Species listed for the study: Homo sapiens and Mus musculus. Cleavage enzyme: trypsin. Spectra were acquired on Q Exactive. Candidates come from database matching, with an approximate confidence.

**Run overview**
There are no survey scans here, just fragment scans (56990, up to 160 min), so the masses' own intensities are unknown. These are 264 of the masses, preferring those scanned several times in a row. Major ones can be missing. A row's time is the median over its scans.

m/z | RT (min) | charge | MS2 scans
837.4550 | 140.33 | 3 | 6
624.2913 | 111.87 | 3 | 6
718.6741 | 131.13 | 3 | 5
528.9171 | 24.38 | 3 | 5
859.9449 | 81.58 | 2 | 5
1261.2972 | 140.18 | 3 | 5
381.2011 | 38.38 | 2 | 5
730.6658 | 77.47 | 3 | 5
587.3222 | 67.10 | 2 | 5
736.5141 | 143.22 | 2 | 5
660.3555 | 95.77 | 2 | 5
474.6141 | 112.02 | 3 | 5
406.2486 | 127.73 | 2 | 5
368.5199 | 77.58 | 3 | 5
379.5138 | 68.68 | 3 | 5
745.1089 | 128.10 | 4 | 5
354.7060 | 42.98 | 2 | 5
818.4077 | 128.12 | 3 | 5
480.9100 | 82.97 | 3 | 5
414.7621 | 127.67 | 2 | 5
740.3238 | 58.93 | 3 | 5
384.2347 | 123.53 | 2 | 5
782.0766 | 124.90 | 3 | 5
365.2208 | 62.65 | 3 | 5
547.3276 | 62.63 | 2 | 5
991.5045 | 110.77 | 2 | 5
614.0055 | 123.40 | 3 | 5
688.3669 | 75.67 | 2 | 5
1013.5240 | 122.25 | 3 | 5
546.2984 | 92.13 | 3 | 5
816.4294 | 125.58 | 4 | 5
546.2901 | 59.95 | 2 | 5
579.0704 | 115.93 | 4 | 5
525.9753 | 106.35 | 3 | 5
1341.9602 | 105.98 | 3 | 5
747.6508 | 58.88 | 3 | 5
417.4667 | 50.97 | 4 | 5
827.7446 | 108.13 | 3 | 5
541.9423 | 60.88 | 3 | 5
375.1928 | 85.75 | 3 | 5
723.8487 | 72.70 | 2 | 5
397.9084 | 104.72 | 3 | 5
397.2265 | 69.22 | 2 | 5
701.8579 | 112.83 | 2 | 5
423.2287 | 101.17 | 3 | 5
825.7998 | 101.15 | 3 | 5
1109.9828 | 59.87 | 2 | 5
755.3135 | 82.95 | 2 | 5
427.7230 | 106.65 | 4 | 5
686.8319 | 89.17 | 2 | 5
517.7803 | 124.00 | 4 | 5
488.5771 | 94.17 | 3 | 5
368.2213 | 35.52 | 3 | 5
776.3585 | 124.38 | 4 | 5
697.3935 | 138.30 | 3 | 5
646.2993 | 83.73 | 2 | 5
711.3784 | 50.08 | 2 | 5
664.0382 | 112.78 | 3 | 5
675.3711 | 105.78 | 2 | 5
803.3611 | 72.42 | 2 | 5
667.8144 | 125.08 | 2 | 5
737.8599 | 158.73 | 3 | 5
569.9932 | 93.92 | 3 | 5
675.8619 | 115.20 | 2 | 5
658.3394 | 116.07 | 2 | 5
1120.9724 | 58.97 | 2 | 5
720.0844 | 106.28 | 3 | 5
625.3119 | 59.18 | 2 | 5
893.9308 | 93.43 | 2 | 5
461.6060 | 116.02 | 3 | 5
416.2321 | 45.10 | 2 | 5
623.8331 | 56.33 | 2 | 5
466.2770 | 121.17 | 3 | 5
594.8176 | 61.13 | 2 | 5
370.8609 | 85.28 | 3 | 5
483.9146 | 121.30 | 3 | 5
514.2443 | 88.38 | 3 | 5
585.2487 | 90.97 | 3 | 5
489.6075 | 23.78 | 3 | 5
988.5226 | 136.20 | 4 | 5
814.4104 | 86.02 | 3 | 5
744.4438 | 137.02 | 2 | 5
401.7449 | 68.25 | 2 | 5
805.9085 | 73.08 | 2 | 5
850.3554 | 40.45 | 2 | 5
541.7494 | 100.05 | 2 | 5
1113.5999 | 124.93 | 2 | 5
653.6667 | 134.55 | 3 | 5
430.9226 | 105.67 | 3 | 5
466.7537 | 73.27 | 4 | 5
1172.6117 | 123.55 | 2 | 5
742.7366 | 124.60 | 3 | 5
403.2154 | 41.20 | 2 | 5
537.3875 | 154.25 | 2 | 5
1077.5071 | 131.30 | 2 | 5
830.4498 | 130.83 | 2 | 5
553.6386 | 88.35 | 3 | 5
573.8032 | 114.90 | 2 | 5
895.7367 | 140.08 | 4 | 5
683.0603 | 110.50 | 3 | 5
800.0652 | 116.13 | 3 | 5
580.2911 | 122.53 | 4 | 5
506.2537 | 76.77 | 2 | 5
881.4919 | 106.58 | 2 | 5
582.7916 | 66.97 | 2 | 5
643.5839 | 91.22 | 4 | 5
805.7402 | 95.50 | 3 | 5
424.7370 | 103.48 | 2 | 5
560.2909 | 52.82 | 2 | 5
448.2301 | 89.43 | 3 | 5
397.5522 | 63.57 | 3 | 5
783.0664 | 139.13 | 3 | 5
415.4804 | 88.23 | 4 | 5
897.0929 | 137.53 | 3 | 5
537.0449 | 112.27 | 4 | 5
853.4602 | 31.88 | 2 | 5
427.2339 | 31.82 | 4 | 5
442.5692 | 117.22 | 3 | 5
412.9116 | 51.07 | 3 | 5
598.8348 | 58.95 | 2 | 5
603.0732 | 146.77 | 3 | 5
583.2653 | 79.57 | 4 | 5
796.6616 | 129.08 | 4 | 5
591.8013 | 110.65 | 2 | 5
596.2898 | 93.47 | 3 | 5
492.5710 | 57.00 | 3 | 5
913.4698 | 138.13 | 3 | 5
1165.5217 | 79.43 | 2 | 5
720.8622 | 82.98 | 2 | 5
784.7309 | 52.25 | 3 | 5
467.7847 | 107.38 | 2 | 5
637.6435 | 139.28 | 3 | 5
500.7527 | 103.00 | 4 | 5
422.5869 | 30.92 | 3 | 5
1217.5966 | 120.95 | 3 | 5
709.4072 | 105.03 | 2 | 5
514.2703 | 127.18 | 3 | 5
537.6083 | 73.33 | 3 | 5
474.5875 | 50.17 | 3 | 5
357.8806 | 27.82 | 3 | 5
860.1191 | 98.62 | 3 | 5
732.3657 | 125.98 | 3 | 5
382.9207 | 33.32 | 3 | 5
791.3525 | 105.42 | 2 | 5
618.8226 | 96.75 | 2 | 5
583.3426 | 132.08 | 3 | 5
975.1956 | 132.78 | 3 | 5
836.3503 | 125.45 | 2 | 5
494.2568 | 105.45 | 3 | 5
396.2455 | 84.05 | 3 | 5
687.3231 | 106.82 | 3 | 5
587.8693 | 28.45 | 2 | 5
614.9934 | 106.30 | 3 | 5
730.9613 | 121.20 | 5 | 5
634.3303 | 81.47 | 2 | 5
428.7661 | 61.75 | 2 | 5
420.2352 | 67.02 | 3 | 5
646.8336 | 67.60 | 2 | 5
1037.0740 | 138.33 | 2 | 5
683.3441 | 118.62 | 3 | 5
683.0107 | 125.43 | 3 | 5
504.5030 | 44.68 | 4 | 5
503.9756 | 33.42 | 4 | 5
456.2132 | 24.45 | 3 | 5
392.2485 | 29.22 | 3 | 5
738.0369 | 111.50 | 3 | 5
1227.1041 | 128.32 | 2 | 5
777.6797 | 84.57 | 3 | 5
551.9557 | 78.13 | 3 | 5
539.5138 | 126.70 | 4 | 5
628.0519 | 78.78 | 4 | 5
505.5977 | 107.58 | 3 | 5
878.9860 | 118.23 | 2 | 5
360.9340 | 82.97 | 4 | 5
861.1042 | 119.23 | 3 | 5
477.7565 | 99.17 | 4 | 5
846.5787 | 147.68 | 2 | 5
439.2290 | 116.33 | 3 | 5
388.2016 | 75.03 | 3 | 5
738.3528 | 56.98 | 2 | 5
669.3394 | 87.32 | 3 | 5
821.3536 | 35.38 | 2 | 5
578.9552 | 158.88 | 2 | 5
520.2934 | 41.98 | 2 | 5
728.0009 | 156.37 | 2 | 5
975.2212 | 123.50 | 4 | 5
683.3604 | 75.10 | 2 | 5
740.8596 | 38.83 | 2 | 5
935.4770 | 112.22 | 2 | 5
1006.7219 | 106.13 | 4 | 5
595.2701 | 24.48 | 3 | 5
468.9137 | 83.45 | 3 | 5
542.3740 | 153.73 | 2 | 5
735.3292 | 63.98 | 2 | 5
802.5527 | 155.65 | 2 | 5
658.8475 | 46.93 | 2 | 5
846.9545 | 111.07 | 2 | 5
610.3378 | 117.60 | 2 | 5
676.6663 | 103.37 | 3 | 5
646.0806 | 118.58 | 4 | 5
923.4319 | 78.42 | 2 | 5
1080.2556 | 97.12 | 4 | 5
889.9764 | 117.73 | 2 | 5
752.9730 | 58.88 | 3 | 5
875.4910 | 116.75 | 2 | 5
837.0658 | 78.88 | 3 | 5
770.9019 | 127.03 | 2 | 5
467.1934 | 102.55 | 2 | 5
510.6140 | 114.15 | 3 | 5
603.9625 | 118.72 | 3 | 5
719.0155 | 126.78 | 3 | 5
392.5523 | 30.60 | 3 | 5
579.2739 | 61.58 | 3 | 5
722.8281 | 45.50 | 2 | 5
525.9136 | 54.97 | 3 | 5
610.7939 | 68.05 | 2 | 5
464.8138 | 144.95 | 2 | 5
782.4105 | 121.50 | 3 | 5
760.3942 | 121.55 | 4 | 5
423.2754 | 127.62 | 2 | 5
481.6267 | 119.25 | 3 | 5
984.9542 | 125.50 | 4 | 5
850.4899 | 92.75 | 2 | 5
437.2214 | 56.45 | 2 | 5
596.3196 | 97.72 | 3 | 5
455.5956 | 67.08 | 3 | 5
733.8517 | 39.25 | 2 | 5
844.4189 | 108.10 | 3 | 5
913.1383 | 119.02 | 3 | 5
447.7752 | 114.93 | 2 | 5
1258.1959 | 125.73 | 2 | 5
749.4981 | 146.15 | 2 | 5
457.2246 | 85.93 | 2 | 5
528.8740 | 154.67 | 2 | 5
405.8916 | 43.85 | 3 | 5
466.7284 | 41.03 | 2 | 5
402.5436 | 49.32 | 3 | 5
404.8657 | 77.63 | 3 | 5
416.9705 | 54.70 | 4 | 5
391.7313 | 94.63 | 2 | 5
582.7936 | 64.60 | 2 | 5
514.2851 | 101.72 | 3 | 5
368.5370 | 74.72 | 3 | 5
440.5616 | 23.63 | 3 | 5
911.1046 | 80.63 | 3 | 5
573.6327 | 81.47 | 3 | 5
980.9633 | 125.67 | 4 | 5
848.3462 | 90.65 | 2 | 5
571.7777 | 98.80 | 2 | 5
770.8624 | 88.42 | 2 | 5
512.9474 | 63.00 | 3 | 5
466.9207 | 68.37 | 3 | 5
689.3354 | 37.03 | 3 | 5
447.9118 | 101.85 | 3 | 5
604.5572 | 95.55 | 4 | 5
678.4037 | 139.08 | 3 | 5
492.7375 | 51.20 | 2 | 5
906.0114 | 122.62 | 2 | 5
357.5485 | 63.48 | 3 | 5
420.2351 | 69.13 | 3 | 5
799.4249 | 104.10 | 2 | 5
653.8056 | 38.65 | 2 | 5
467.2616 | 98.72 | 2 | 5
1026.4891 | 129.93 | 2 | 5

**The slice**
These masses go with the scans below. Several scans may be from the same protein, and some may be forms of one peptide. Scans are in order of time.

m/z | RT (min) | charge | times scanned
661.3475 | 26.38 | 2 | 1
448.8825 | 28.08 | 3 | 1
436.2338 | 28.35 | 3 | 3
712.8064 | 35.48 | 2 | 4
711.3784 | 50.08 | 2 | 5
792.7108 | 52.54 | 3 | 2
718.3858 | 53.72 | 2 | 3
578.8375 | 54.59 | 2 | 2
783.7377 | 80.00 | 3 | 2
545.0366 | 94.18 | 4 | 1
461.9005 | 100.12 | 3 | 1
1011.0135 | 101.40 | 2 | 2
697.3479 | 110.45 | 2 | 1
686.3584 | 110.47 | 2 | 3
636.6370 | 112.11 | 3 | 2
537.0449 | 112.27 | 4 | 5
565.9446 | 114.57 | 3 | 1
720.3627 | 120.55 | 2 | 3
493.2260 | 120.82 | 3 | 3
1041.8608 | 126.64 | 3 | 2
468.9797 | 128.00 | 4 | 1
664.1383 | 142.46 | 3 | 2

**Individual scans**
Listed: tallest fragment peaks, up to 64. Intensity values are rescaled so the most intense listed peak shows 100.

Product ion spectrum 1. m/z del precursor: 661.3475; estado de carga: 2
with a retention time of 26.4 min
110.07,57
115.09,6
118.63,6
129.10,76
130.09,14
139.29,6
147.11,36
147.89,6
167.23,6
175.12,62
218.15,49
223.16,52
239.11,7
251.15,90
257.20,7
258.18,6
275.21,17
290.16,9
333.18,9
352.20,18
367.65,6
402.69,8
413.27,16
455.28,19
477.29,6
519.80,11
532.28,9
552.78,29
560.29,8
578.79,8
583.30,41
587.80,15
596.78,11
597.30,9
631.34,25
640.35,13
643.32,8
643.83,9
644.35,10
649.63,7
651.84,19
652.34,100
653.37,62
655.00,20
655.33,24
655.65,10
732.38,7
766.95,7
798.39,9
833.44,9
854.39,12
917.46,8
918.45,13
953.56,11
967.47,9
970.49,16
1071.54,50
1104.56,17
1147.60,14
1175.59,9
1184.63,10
Rank 1: HLTHAQSTLDAK
Chance of being right: 0.99
Assignments: 147.11 y1; 218.15 y2; 333.18 y3; 833.44 y8; 970.49 y9; 1071.54 y10; 1184.63 y11; 251.15 b2; 352.20 b3; 560.29 b5; 1104.56 b10; 552.78 b10 2+; 1175.59 b11; 129.10 y1-H2O; 130.09 y1-NH3; 223.16 a2; 652.34 prec-H2O 2+; 239.11 int(TH); 110.07 immonium H

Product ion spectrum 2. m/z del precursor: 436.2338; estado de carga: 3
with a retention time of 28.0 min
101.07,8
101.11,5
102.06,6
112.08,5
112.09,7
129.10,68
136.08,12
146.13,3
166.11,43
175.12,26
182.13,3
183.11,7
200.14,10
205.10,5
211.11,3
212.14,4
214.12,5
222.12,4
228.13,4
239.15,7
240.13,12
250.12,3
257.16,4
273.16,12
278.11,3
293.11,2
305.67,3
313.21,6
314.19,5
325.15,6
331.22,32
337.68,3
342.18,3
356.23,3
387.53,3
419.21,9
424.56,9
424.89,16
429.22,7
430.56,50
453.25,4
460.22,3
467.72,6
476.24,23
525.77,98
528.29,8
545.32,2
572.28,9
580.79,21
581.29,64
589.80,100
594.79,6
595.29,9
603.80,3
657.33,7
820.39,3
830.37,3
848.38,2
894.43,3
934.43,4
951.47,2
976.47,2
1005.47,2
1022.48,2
Rank 1: KQVNYEVDRR
Chance of being right: 0.99
Assignments: 175.12 y1; 331.22 y2; 166.11 y2 2+; 545.32 y4; 273.16 y4 2+; 337.68 y5 2+; 419.21 y6 2+; 951.47 y7; 476.24 y7 2+; 525.77 y8 2+; 589.80 y9 2+; 257.16 b2; 356.23 b3; 976.47 b8; 313.21 y2-H2O; 314.19 y2-NH3; 429.22 y3-NH3; 528.29 y4-NH3; 657.33 y5-NH3; 820.39 y6-NH3; 934.43 y7-NH3; 467.72 y7-NH3 2+; 580.79 y9-H2O 2+; 581.29 y9-NH3 2+; 239.15 b2-H2O; 240.13 b2-NH3; 453.25 b4-NH3; 101.11 a1; 430.56 prec-NH3 3+; 200.14 int(QV-CO); 214.12 int(VN); 228.13 int(QV); 250.12 int(NY-CO); 278.11 int(NY); 293.11 int(YE); 342.18 int(QVN); 101.07 immonium Q; 102.06 immonium E; 112.09 immonium R-NH3; 136.08 immonium Y

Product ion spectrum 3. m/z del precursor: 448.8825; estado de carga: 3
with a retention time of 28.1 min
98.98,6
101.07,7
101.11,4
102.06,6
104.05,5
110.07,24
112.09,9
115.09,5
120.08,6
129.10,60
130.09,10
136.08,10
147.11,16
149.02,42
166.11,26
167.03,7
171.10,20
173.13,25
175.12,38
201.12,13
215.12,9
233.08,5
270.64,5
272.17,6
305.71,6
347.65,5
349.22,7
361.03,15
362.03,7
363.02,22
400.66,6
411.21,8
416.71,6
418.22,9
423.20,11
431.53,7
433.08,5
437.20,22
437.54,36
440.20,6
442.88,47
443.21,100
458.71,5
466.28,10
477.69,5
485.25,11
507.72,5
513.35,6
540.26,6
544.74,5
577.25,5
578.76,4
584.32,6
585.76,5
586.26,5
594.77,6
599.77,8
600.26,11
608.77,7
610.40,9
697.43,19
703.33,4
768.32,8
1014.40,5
Compared with scan 2, this peptide measures about 37.95 Da heavier. Recurring here: that scan's y1 and y2 2+. Moved by the same mass, divided by the ion's charge: that scan's y8 2+ to 544.74, y9 2+ to 608.77.
Rank 1: KQVNYEVDRR, carrying a calcium ion in place of two protons (+37.947 Da) at an undetermined site
Chance of being right: 0.90
Assignments: 175.12 y1; 166.11 y2 2+; 544.74 y8 2+; 608.77 y9 2+; 400.66 b6 2+; 507.72 b8 2+; 585.76 b9 2+; 215.12 y3-NH3 2+; 347.65 y5-H2O 2+; 599.77 y9-H2O 2+; 600.26 y9-NH3 2+; 577.25 b9-NH3 2+; 101.11 a1; 442.88 prec-H2O 3+; 443.21 prec-NH3 3+; 101.07 immonium Q; 112.09 immonium R-NH3; 136.08 immonium Y; 586.26 b9 2+ M+1

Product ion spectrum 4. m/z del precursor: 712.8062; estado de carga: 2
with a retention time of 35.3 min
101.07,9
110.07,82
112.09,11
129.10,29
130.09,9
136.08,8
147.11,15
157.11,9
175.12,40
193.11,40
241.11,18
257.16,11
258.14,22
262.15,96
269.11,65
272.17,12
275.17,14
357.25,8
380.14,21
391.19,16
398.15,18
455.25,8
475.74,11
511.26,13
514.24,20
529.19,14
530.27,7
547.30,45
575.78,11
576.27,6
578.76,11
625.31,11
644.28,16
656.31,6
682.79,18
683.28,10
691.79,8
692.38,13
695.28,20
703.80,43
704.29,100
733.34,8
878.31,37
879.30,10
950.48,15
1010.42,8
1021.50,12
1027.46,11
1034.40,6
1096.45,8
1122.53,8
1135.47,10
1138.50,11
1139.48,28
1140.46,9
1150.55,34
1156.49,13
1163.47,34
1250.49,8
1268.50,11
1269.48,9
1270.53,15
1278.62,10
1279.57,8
Rank 1: HMEMYADRESR
Chance of being right: 0.99
Assignments: 175.12 y1; 262.15 y2; 391.19 y3; 547.30 y4; 1027.46 y8; 514.24 y8 2+; 578.76 y9 2+; 644.28 y10 2+; 269.11 b2; 398.15 b3; 529.19 b4; 878.31 b7; 1163.47 b9; 1250.49 b10; 157.11 y1-H2O; 530.27 y4-NH3; 1138.50 y9-H2O; 1139.48 y9-NH3; 1270.53 y10-NH3; 380.14 b3-H2O; 241.11 a2; 1135.47 a9; 703.80 prec-H2O 2+; 704.29 prec-NH3 2+; 110.07 immonium H; 112.09 immonium R-NH3; 136.08 immonium Y

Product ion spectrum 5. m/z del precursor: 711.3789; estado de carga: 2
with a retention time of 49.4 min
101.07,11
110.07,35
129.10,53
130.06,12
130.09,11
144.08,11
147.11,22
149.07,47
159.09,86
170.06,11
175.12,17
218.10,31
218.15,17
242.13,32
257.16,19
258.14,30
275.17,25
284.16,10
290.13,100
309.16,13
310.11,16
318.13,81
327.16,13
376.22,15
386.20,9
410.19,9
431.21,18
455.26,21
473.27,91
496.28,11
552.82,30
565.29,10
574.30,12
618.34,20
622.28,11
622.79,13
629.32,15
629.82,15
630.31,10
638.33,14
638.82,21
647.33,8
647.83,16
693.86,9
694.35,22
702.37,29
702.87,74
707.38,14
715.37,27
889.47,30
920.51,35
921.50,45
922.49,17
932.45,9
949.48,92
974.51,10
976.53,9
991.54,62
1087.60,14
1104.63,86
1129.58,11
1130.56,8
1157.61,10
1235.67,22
Rank 1: WMLAGRPHPTQK
Chance of being right: 0.99
Assignments: 147.11 y1; 275.17 y2; 376.22 y3; 473.27 y4; 707.38 y6; 920.51 y8; 991.54 y9; 496.28 y9 2+; 1104.63 y10; 552.82 y10 2+; 1235.67 y11; 618.34 y11 2+; 318.13 b2; 431.21 b3; 715.37 b6; 949.48 b8; 638.33 b11 2+; 129.10 y1-H2O; 130.09 y1-NH3; 257.16 y2-H2O; 258.14 y2-NH3; 455.26 y4-H2O; 974.51 y9-NH3; 1087.60 y10-NH3; 932.45 b8-NH3; 1129.58 b10-H2O; 1130.56 b10-NH3; 565.29 b10-H2O 2+; 629.32 b11-H2O 2+; 290.13 a2; 702.37 prec-H2O 2+; 702.87 prec-NH3 2+; 309.16 int(PTQ-H2O); 327.16 int(PTQ); 101.07 immonium Q; 110.07 immonium H; 159.09 immonium W; 629.82 b11-H2O 2+ M+1; 638.82 b11 2+ M+1

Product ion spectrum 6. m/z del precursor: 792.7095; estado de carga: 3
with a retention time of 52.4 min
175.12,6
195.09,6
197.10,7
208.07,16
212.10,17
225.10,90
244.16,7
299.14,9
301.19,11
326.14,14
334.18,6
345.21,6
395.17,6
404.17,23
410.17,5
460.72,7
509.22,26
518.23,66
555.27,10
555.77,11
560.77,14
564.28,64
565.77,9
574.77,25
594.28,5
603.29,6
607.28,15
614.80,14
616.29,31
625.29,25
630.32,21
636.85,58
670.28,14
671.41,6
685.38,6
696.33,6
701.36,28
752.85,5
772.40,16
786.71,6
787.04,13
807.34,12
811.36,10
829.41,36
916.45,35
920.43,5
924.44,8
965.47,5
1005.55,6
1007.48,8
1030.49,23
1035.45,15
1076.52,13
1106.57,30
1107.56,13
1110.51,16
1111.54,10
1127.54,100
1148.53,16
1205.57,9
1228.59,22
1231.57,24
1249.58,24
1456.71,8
Rank 1: SHTSEGAHLDITPNSGAAGNSAGPK
Chance of being right: 0.99
Assignments: 244.16 y2; 301.19 y3; 630.32 y7; 701.36 y8; 772.40 y9; 829.41 y10; 916.45 y11; 1030.49 y12; 1127.54 y13; 564.28 y13 2+; 1228.59 y14; 614.80 y14 2+; 1456.71 y16; 1076.52 y23 2+; 225.10 b2; 326.14 b3; 670.28 b7; 807.34 b8; 404.17 b8 2+; 920.43 b9; 460.72 b9 2+; 1035.45 b10; 518.23 b10 2+; 1148.53 b11; 574.77 b11 2+; 1249.58 b12; 625.29 b12 2+; 1110.51 y13-NH3; 555.27 y13-H2O 2+; 555.77 y13-NH3 2+; 395.17 b4-H2O; 509.22 b10-H2O 2+; 565.77 b11-H2O 2+; 1231.57 b12-H2O; 616.29 b12-H2O 2+; 197.10 a2; 786.71 prec-H2O 3+; 212.10 int(PN); 299.14 int(PNS); 787.04 prec-H2O 3+ M+1

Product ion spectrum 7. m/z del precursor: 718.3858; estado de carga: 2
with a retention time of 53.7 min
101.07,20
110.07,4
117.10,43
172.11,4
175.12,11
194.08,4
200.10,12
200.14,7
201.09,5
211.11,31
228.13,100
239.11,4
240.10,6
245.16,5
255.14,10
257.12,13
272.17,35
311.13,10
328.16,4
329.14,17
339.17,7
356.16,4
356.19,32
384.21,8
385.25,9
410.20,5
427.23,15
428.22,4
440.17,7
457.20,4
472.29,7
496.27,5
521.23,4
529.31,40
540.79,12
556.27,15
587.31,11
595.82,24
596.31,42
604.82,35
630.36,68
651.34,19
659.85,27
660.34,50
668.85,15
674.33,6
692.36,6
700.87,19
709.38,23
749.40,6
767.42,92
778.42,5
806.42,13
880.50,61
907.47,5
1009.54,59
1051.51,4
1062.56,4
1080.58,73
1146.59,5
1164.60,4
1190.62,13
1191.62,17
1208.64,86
Rank 1: VQQAELHTGSLPR
Chance of being right: 0.99
Assignments: 175.12 y1; 272.17 y2; 385.25 y3; 472.29 y4; 529.31 y5; 630.36 y6; 767.42 y7; 384.21 y7 2+; 880.50 y8; 1009.54 y9; 1080.58 y10; 540.79 y10 2+; 1208.64 y11; 604.82 y11 2+; 668.85 y12 2+; 228.13 b2; 356.19 b3; 427.23 b4; 556.27 b5; 806.42 b7; 907.47 b8; 1051.51 b10; 1164.60 b11; 255.14 y2-NH3; 749.40 y7-H2O; 496.27 y9-H2O 2+; 1062.56 y10-H2O; 1190.62 y11-H2O; 1191.62 y11-NH3; 595.82 y11-H2O 2+; 596.31 y11-NH3 2+; 659.85 y12-H2O 2+; 660.34 y12-NH3 2+; 211.11 b2-NH3; 339.17 b3-NH3; 410.20 b4-NH3; 1146.59 b11-H2O; 200.14 a2; 778.42 a7; 709.38 prec-H2O 2+; 172.11 int(QA-CO); 200.10 int(QA); 201.09 int(AE); 239.11 int(HT); 257.12 int(QQ); 311.13 int(QAE-H2O); 328.16 int(QQA); 329.14 int(QAE); 457.20 int(QQAE); 101.07 immonium Q; 110.07 immonium H

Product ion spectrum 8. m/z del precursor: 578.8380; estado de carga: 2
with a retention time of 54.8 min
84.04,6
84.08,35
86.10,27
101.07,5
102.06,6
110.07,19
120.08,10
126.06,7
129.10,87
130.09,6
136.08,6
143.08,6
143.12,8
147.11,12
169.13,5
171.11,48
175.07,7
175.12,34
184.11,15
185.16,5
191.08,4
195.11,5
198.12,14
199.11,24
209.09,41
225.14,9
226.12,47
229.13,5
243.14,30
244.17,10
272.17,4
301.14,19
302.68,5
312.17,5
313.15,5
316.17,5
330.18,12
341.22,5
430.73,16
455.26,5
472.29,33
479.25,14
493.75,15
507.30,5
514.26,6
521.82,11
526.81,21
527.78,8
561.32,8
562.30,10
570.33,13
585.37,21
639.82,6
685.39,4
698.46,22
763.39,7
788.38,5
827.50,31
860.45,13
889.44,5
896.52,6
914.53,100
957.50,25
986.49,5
Rank 1: NKSELLPTVR
Chance of being right: 0.99
Assignments: 175.12 y1; 472.29 y4; 585.37 y5; 698.46 y6; 827.50 y7; 914.53 y8; 521.82 y9 2+; 243.14 b2; 330.18 b3; 685.39 b6; 455.26 y4-NH3; 341.22 y6-NH3 2+; 896.52 y8-H2O; 225.14 b2-H2O; 226.12 b2-NH3; 312.17 b3-H2O; 313.15 b3-NH3; 570.33 prec-NH3 2+; 171.11 int(PT-CO); 199.11 int(PT); 84.04 immonium E-H2O; 84.08 immonium K-NH3; 86.10 immonium L/I; 102.06 immonium E

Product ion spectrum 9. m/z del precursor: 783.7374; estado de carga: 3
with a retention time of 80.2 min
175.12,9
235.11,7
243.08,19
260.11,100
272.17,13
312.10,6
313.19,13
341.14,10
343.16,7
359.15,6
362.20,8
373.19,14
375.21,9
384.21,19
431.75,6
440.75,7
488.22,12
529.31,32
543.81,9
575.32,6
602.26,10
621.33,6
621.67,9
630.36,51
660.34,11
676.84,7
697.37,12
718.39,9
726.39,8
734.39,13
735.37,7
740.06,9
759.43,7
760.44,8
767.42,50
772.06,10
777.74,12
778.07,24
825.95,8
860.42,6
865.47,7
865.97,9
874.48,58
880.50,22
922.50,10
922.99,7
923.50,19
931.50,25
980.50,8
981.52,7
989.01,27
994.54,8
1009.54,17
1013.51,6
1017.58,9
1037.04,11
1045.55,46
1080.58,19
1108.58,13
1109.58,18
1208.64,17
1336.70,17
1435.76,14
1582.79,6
Relative to scan 7, the neutral mass is about 913.43 Da heavier. Shared peaks include that scan's y5, y6, y7, y7 2+, y8, y9, y10 and y11.
Rank 1: MQLDNPSKVQQAELHTGSLPR
Chance of being right: 0.99
Assignments: 175.12 y1; 272.17 y2; 529.31 y5; 630.36 y6; 767.42 y7; 384.21 y7 2+; 880.50 y8; 440.75 y8 2+; 1009.54 y9; 1080.58 y10; 1208.64 y11; 1336.70 y12; 1435.76 y13; 718.39 y13 2+; 825.95 y15 2+; 874.48 y16 2+; 931.50 y17 2+; 989.01 y18 2+; 1045.55 y19 2+; 697.37 y19 3+; 1109.58 y20 2+; 740.06 y20 3+; 260.11 b2; 373.19 b3; 488.22 b4; 602.26 b5; 1013.51 b9; 1582.79 b14; 860.42 b15 2+; 375.21 y7-H2O 2+; 431.75 y8-H2O 2+; 660.34 y12-NH3 2+; 865.47 y16-H2O 2+; 865.97 y16-NH3 2+; 922.50 y17-H2O 2+; 922.99 y17-NH3 2+; 980.50 y18-NH3 2+; 1037.04 y19-NH3 2+; 243.08 b2-NH3; 777.74 prec-H2O 3+; 778.07 prec-NH3 3+; 313.19 int(PSK); 343.16 int(LDN)
Further peaks fit a co-eluting peptide: VDGSVNAYAINVSQK, charge 2, m/z 782.90; its peaks: 359.15 b4; 362.20 y3; 575.32 y5; 759.43 y7

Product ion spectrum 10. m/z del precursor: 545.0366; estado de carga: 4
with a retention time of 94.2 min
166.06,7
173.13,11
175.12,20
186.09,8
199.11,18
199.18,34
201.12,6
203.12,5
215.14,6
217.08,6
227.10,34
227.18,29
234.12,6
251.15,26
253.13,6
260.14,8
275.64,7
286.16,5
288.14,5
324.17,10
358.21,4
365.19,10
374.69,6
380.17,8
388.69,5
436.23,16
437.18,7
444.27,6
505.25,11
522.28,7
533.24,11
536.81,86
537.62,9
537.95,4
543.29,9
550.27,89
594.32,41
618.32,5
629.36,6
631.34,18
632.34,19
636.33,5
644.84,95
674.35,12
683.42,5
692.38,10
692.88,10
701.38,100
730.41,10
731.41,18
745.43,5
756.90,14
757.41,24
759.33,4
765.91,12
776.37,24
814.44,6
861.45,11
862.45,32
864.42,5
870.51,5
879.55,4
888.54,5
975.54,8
Rank 1: IHNANPELTDGQIQAMLRR
Chance of being right: 0.99
Assignments: 175.12 y1; 444.27 y7 2+; 536.81 y9 2+; 594.32 y10 2+; 644.84 y11 2+; 701.38 y12 2+; 765.91 y13 2+; 814.44 y14 2+; 543.29 y14 3+; 251.15 b2; 365.19 b3; 436.23 b4; 550.27 b5; 275.64 b5 2+; 324.17 b6 2+; 776.37 b7; 388.69 b7 2+; 629.36 y5-NH3; 757.41 y6-NH3; 636.33 y11-NH3 2+; 692.38 y12-H2O 2+; 692.88 y12-NH3 2+; 756.90 y13-H2O 2+; 862.45 y15-H2O 2+; 533.24 b5-NH3; 380.17 b7-NH3 2+; 522.28 a5; 186.09 int(NA); 199.11 int(PE-CO); 215.14 int(LT); 217.08 int(TD); 227.10 int(PE)

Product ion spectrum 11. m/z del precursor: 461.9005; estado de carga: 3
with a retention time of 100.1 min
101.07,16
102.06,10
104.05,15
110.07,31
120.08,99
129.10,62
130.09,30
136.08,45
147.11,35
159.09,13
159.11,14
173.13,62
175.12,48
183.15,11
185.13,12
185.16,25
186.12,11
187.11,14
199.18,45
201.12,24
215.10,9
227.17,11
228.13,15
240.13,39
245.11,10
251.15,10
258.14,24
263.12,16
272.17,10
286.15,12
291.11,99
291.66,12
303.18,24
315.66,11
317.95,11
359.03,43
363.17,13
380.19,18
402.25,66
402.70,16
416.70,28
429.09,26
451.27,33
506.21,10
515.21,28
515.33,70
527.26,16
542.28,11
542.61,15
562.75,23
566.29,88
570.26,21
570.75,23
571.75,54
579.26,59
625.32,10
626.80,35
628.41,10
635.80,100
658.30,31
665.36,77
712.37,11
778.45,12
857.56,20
Rank 1: no peptide assigned

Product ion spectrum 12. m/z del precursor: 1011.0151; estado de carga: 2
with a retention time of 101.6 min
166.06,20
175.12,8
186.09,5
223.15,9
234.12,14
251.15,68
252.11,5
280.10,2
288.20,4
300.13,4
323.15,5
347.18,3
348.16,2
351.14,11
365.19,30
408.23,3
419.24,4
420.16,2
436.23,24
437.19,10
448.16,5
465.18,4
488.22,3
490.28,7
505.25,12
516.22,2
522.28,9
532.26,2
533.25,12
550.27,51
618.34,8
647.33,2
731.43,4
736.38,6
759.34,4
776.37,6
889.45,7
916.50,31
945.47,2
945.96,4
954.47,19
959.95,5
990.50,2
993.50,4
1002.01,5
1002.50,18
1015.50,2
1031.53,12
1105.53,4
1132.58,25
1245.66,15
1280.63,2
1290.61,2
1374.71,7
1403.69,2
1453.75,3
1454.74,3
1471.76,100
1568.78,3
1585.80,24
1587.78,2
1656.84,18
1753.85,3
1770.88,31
Relative to scan 10, this peptide measures about 156.10 Da lighter. The peaks in common include scan 10's b2, b3, b4, b5, b7 and y1. Shifted by that mass, divided by the ion's charge: scan 10's y14 2+ to 736.38 (y13 2+ here).
Rank 1: IHNANPELTDGQIQAMLR
Chance of being right: 0.99
Assignments: 175.12 y1; 288.20 y2; 419.24 y3; 490.28 y4; 618.34 y5; 731.43 y6; 916.50 y8; 1031.53 y9; 1132.58 y10; 1245.66 y11; 1374.71 y12; 1471.76 y13; 736.38 y13 2+; 1585.80 y14; 1656.84 y15; 1770.88 y16; 954.47 y17 2+; 251.15 b2; 365.19 b3; 436.23 b4; 550.27 b5; 647.33 b6; 776.37 b7; 889.45 b8; 990.50 b9; 1105.53 b10; 1290.61 b12; 1403.69 b13; 1453.75 y13-H2O; 1454.74 y13-NH3; 1568.78 y14-NH3; 1753.85 y16-NH3; 945.47 y17-H2O 2+; 945.96 y17-NH3 2+; 347.18 b3-H2O; 348.16 b3-NH3; 532.26 b5-H2O; 533.25 b5-NH3; 759.34 b7-NH3; 223.15 a2; 408.23 a4; 522.28 a5; 1002.01 prec-H2O 2+; 1002.50 prec-NH3 2+; 186.09 int(NA); 252.11 int(HN); 300.13 int(NAN); 323.15 int(HNA); 437.19 int(HNAN)

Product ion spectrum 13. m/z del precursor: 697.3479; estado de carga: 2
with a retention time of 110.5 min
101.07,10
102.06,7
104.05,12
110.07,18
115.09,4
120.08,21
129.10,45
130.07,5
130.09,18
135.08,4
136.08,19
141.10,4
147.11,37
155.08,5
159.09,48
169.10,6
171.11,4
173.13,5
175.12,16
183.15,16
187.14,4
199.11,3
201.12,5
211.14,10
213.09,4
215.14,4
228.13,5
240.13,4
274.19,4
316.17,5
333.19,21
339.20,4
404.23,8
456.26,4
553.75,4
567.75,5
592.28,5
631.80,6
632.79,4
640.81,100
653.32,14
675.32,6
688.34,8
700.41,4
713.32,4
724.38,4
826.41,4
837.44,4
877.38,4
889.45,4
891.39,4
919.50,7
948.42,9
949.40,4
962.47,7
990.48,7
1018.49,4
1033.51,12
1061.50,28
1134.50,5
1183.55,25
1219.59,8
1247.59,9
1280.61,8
Rank 1: LPGGNEIGMVAWK + a sodium ion in place of a proton (+21.982 Da) (site open)
Chance of being right: 0.90
Assignments: 147.11 y1; 333.19 y2; 404.23 y3; 1183.55 y11; 592.28 y11 2+; 1280.61 y12; 640.81 y12 2+; 211.14 b2; 891.39 b9; 990.48 b10; 1061.50 b11; 1247.59 b12; 129.10 y1-H2O; 130.09 y1-NH3; 316.17 y2-NH3; 631.80 y12-H2O 2+; 183.15 a2; 962.47 a10; 1033.51 a11; 1219.59 a12; 688.34 prec-H2O 2+; 155.08 int(PG); 171.11 int(IG); 104.05 immonium M; 159.09 immonium W

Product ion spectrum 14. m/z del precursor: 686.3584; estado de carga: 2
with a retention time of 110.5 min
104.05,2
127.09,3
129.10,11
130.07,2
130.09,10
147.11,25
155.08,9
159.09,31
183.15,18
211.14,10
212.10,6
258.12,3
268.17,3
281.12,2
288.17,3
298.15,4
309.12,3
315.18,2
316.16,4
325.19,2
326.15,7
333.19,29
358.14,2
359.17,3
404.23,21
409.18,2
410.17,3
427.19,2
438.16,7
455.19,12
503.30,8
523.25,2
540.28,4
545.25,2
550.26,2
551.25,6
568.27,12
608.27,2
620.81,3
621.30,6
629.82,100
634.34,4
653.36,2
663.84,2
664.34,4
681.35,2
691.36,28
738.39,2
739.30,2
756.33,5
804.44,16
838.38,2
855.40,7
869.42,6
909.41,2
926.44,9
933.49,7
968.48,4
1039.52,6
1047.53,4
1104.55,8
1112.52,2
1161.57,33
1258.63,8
Relative to scan 13, the neutral mass is about 21.98 Da lighter. Shared peaks include that scan's b2, y1, y2 and y3. Moved by the same mass: that scan's b9 to 869.42, b10 to 968.48, b11 to 1039.52, y11 to 1161.57, y12 to 1258.63.
Rank 1: LPGGNEIGMVAWK
Chance of being right: 0.99
Assignments: 147.11 y1; 333.19 y2; 404.23 y3; 503.30 y4; 634.34 y5; 691.36 y6; 804.44 y7; 933.49 y8; 1047.53 y9; 1104.55 y10; 1161.57 y11; 1258.63 y12; 629.82 y12 2+; 211.14 b2; 268.17 b3; 325.19 b4; 568.27 b6; 681.35 b7; 869.42 b9; 968.48 b10; 1039.52 b11; 129.10 y1-H2O; 130.09 y1-NH3; 315.18 y2-H2O; 316.16 y2-NH3; 620.81 y12-H2O 2+; 621.30 y12-NH3 2+; 550.26 b6-H2O; 551.25 b6-NH3; 183.15 a2; 540.28 a6; 653.36 a7; 127.09 int(PG-CO); 155.08 int(PG); 212.10 int(PGG); 258.12 int(AW); 326.15 int(PGGN); 358.14 int(GGNE); 359.17 int(GMVA); 455.19 int(PGGNE); 104.05 immonium M; 159.09 immonium W

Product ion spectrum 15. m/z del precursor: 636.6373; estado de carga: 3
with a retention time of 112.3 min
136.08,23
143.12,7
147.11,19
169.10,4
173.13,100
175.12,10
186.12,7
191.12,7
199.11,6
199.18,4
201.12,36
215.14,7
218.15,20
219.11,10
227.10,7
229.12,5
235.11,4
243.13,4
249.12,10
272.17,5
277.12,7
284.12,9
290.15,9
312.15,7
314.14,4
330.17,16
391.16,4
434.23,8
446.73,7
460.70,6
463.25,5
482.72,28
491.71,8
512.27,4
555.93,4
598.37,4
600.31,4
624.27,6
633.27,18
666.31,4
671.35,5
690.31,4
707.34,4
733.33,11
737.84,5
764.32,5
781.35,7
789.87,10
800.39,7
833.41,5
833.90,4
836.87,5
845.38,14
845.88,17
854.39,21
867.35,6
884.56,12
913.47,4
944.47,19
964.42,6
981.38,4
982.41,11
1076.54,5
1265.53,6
Rank 1: TVELSIPADPANLDSEAK with a potassium ion in place of a proton (+37.956 Da); the site is not settled
Chance of being right: 0.40
Lower-ranked matches: another sequence or form (confidence 0.60)
Assignments: 147.11 y1; 218.15 y2; 434.23 y4; 944.47 y9; 1265.53 y12; 633.27 y12 2+; 733.33 y14 2+; 789.87 y15 2+; 854.39 y16 2+; 201.12 b2; 330.17 b3; 964.42 b9; 624.27 y12-H2O 2+; 781.35 y15-NH3 2+; 845.38 y16-H2O 2+; 845.88 y16-NH3 2+; 312.15 b3-H2O; 512.27 b5-H2O; 173.13 a2; 169.10 int(PA); 215.14 int(EL-CO); 229.12 int(VE); 243.13 int(EL)

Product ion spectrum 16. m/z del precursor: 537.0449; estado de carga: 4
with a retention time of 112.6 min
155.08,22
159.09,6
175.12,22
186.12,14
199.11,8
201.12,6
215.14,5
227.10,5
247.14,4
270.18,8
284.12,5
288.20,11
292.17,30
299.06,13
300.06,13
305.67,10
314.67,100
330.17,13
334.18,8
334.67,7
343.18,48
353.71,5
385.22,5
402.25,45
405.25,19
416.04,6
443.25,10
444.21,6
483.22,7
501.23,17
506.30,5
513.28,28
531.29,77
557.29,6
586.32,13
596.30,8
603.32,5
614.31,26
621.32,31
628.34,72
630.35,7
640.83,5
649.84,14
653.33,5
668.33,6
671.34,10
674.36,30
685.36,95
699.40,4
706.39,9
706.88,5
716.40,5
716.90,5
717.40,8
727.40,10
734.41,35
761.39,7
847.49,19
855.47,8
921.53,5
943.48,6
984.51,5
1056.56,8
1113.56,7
Rank 1: YKITDIIGKEEGIGPENLR
Chance of being right: 0.99
Assignments: 175.12 y1; 288.20 y2; 402.25 y3; 531.29 y4; 628.34 y5; 314.67 y5 2+; 685.36 y6; 343.18 y6 2+; 855.47 y8; 984.51 y9; 1113.56 y10; 649.84 y12 2+; 292.17 b2; 405.25 b3; 506.30 b4; 621.32 b5; 734.41 b6; 847.49 b7; 674.36 b12 2+; 385.22 y3-NH3; 513.28 y4-H2O; 305.67 y5-H2O 2+; 668.33 y6-NH3; 334.18 y6-H2O 2+; 334.67 y6-NH3 2+; 640.83 y12-H2O 2+; 603.32 b5-H2O; 716.40 b6-H2O; 155.08 int(GP); 186.12 int(GK); 199.11 int(PE-CO); 215.14 int(IT); 227.10 int(PE); 284.12 int(GPE); 330.17 int(ITD); 443.25 int(ITDI); 444.21 int(GKEE)

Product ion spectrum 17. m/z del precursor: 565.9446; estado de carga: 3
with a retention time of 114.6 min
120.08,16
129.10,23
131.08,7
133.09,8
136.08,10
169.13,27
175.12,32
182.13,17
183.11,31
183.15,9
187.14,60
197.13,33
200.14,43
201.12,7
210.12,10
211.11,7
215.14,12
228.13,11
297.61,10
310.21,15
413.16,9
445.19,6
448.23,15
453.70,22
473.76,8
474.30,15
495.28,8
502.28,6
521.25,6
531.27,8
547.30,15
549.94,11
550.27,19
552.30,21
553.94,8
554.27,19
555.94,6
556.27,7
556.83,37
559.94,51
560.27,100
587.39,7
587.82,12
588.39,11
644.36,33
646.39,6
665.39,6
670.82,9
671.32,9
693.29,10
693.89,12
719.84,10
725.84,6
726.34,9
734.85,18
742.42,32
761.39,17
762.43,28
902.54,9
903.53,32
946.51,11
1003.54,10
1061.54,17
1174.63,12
Rank 1: QVQAEVPGSPIFVMR, carrying a calcium ion in place of two protons (+37.947 Da) at an undetermined site
Chance of being right: 0.90
Assignments: 175.12 y1; 552.30 y4; 762.43 y6; 1003.54 y9; 502.28 y9 2+; 670.82 y12 2+; 734.85 y13 2+; 228.13 b2; 693.29 b6; 725.84 y13-H2O 2+; 726.34 y13-NH3 2+; 210.12 b2-H2O; 211.11 b2-NH3; 200.14 a2; 559.94 prec-H2O 3+; 560.27 prec-NH3 3+; 120.08 immonium F; 671.32 y12 2+ M+1

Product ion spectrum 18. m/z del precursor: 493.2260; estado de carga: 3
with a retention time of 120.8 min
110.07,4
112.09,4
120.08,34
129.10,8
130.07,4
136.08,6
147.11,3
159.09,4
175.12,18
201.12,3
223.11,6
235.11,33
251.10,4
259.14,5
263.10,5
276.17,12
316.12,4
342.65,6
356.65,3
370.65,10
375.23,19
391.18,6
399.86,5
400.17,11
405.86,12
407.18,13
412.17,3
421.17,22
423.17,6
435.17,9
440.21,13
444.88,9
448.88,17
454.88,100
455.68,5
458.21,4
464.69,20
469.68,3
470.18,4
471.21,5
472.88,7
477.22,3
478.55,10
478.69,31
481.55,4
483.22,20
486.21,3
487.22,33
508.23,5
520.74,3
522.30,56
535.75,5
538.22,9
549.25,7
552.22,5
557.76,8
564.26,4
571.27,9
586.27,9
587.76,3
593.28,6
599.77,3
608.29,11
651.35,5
Rank 1: DFTVASPAEFVTR plus a calcium ion in place of two protons (+37.947 Da), site not determined
Chance of being right: 0.90
Assignments: 175.12 y1; 276.17 y2; 375.23 y3; 522.30 y4; 508.23 y9 2+; 557.76 y10 2+; 608.29 y11 2+; 405.86 y11 3+; 454.88 y12 3+; 263.10 b2; 259.14 y2-NH3; 549.25 y10-NH3 2+; 599.77 y11-NH3 2+; 235.11 a2; 487.22 prec-H2O 3+; 112.09 immonium R-NH3; 120.08 immonium F

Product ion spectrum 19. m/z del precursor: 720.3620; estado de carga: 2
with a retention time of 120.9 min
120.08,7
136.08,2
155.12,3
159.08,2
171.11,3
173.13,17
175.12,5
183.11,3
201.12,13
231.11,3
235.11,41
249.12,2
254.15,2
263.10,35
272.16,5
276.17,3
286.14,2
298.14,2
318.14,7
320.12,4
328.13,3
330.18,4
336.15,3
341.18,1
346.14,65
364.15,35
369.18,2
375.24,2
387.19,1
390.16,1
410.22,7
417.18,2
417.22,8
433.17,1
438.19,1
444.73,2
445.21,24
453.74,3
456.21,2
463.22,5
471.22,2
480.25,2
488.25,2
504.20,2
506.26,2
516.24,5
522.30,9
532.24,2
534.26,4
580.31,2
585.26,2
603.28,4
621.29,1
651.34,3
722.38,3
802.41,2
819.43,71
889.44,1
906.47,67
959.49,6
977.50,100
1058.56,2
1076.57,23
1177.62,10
Relative to scan 18, this peptide measures about 37.95 Da lighter. Shared peaks include that scan's b2, y1, y2, y3 and y4.
Rank 1: DFTVASPAEFVTR
Chance of being right: 0.99
Assignments: 175.12 y1; 276.17 y2; 375.24 y3; 522.30 y4; 651.34 y5; 722.38 y6; 819.43 y7; 410.22 y7 2+; 906.47 y8; 453.74 y8 2+; 977.50 y9; 1076.57 y10; 1177.62 y11; 263.10 b2; 364.15 b3; 463.22 b4; 534.26 b5; 621.29 b6; 802.41 y7-NH3; 889.44 y8-NH3; 444.73 y8-H2O 2+; 959.49 y9-H2O; 480.25 y9-H2O 2+; 1058.56 y10-H2O; 580.31 y11-H2O 2+; 346.14 b3-H2O; 445.21 b4-H2O; 516.24 b5-H2O; 603.28 b6-H2O; 235.11 a2; 336.15 a3; 506.26 a5; 159.08 int(AS); 171.11 int(VA); 173.13 int(TV-CO); 183.11 int(TV-H2O); 201.12 int(TV); 231.11 int(FT-H2O); 249.12 int(FT); 254.15 int(TVA-H2O); 272.16 int(TVA); 298.14 int(PAE); 120.08 immonium F

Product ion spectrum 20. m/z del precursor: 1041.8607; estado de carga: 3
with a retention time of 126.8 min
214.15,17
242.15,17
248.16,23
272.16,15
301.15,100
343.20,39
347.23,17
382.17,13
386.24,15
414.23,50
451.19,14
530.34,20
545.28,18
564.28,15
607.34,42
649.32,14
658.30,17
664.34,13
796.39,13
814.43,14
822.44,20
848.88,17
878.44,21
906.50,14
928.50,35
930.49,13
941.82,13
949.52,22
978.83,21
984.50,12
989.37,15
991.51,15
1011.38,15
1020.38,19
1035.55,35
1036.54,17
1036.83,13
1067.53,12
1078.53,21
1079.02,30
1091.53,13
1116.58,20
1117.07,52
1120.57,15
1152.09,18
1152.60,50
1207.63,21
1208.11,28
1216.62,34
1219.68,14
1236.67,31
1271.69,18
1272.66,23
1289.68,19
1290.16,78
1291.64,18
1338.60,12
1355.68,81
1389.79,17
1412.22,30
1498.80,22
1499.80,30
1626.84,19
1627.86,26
Rank 1: TAQIMFQAYGDKQ(+0.98)GPLHGMLINTPYVTK
Chance of being right: 0.80
Lower-ranked matches: another sequence or form (confidence 0.20)
Assignments: 248.16 y2; 347.23 y3; 607.34 y5; 822.44 y7; 1236.67 y11; 949.52 y17 2+; 1035.55 y19 2+; 1117.07 y20 2+; 1152.60 y21 2+; 1216.62 y22 2+; 1290.16 y23 2+; 1355.68 y24 2+; 1412.22 y25 2+; 984.50 y26 3+; 301.15 b3; 414.23 b4; 545.28 b5; 1207.63 y22-H2O 2+; 1208.11 y22-NH3 2+; 386.24 a4; 214.15 int(QI-CO); 242.15 int(QI)

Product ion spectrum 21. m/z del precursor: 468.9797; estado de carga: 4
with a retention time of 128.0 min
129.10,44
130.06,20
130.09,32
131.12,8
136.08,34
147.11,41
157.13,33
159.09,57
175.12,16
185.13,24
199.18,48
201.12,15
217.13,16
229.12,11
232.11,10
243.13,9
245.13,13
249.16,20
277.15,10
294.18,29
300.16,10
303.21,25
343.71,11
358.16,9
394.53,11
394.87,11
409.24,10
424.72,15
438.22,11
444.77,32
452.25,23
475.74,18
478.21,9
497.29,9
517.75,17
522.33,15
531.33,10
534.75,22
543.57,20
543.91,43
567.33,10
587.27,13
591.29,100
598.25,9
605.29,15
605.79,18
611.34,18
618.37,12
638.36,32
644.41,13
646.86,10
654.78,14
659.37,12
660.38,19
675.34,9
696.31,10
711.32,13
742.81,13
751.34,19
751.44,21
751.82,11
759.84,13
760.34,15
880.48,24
Rank 1: IIQQAGQVWFPDSAFK with a calcium ion in place of two protons (+37.947 Da) (unlocalised)
Chance of being right: 0.40
Lower-ranked matches: another sequence or form (confidence 0.60)
Assignments: 147.11 y1; 294.18 y2; 452.25 y4; 759.84 y13 2+; 611.34 b6; 129.10 y1-H2O; 130.09 y1-NH3; 277.15 y2-NH3; 199.18 a2; 159.09 immonium W; 760.34 y13 2+ M+1

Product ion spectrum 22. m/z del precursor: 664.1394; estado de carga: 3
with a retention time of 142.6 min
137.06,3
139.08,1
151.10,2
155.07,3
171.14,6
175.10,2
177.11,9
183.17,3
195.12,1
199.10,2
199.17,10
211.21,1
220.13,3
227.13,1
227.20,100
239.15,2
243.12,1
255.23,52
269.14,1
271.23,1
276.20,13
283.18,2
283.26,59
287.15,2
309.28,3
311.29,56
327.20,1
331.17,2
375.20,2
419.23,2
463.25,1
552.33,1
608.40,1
Rank 1: unidentified

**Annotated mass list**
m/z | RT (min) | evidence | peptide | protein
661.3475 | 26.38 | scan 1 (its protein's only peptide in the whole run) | HLTHAQSTLDAK | EBP (rests on one peptide)
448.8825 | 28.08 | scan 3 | KQVNYEVDRR, carrying a calcium ion in place of two protons (+37.947 Da) at an undetermined site | ACACA
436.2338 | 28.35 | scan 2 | KQVNYEVDRR | ACACA
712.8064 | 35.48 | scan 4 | HMEMYADRESR | ACACA
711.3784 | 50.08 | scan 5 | WMLAGRPHPTQK | ACACA
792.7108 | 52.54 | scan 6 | SHTSEGAHLDITPNSGAAGNSAGPK | NDRG1
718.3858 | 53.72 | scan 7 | VQQAELHTGSLPR | ACACA
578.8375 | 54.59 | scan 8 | NKSELLPTVR | CAD
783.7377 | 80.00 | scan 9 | MQLDNPSKVQQAELHTGSLPR | ACACA
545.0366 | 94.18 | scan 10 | IHNANPELTDGQIQAMLRR | ACACA
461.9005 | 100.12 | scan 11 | no label | -
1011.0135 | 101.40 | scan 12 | IHNANPELTDGQIQAMLR | ACACA
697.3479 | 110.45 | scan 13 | LPGGNEIGMVAWK and a sodium ion in place of a proton (+21.982 Da), position not fixed by the fragments | ACACA
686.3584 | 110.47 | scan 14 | LPGGNEIGMVAWK | ACACA
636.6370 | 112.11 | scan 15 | TVELSIPADPANLDSEAK with a potassium ion in place of a proton (+37.956 Da); the site is not settled (only a guess) | ACACA, if the peptide is right
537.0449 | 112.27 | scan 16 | YKITDIIGKEEGIGPENLR | ACACA
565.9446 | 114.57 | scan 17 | QVQAEVPGSPIFVMR, carrying a calcium ion in place of two protons (+37.947 Da) at an undetermined site | ACACA
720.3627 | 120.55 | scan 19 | DFTVASPAEFVTR | ACACA (or a close relative)
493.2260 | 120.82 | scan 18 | DFTVASPAEFVTR and a calcium ion in place of two protons (+37.947 Da), position not fixed by the fragments | ACACA (or a close relative)
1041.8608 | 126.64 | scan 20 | TAQIMFQAYGDKQ(+0.98)GPLHGMLINTPYVTK (uncertain) | ACACA, if the peptide is right
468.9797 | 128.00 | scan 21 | IIQQAGQVWFPDSAFK with a calcium ion in place of two protons (+37.947 Da); the site is not settled (only a guess) | ACACA, if the peptide is right
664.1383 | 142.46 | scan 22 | no label | -

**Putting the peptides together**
- Scans 2, 3, 4, 5, 7, 9, 10, 12, 13, 14, 16, 17, 18 and 19: 11 peptides of Acetyl-CoA carboxylase 1 (ACACA, Q13085). These scans cover residues 99-111, 336-350, 818-838, 1338-1347, 1651-1663, 1780-1798, 1936-1947, 2104-2114 and 2232-2250 of its 2346 residues. 1 of the peptides could also come from a close relative. Scans 15, 20 and 21 may belong here too.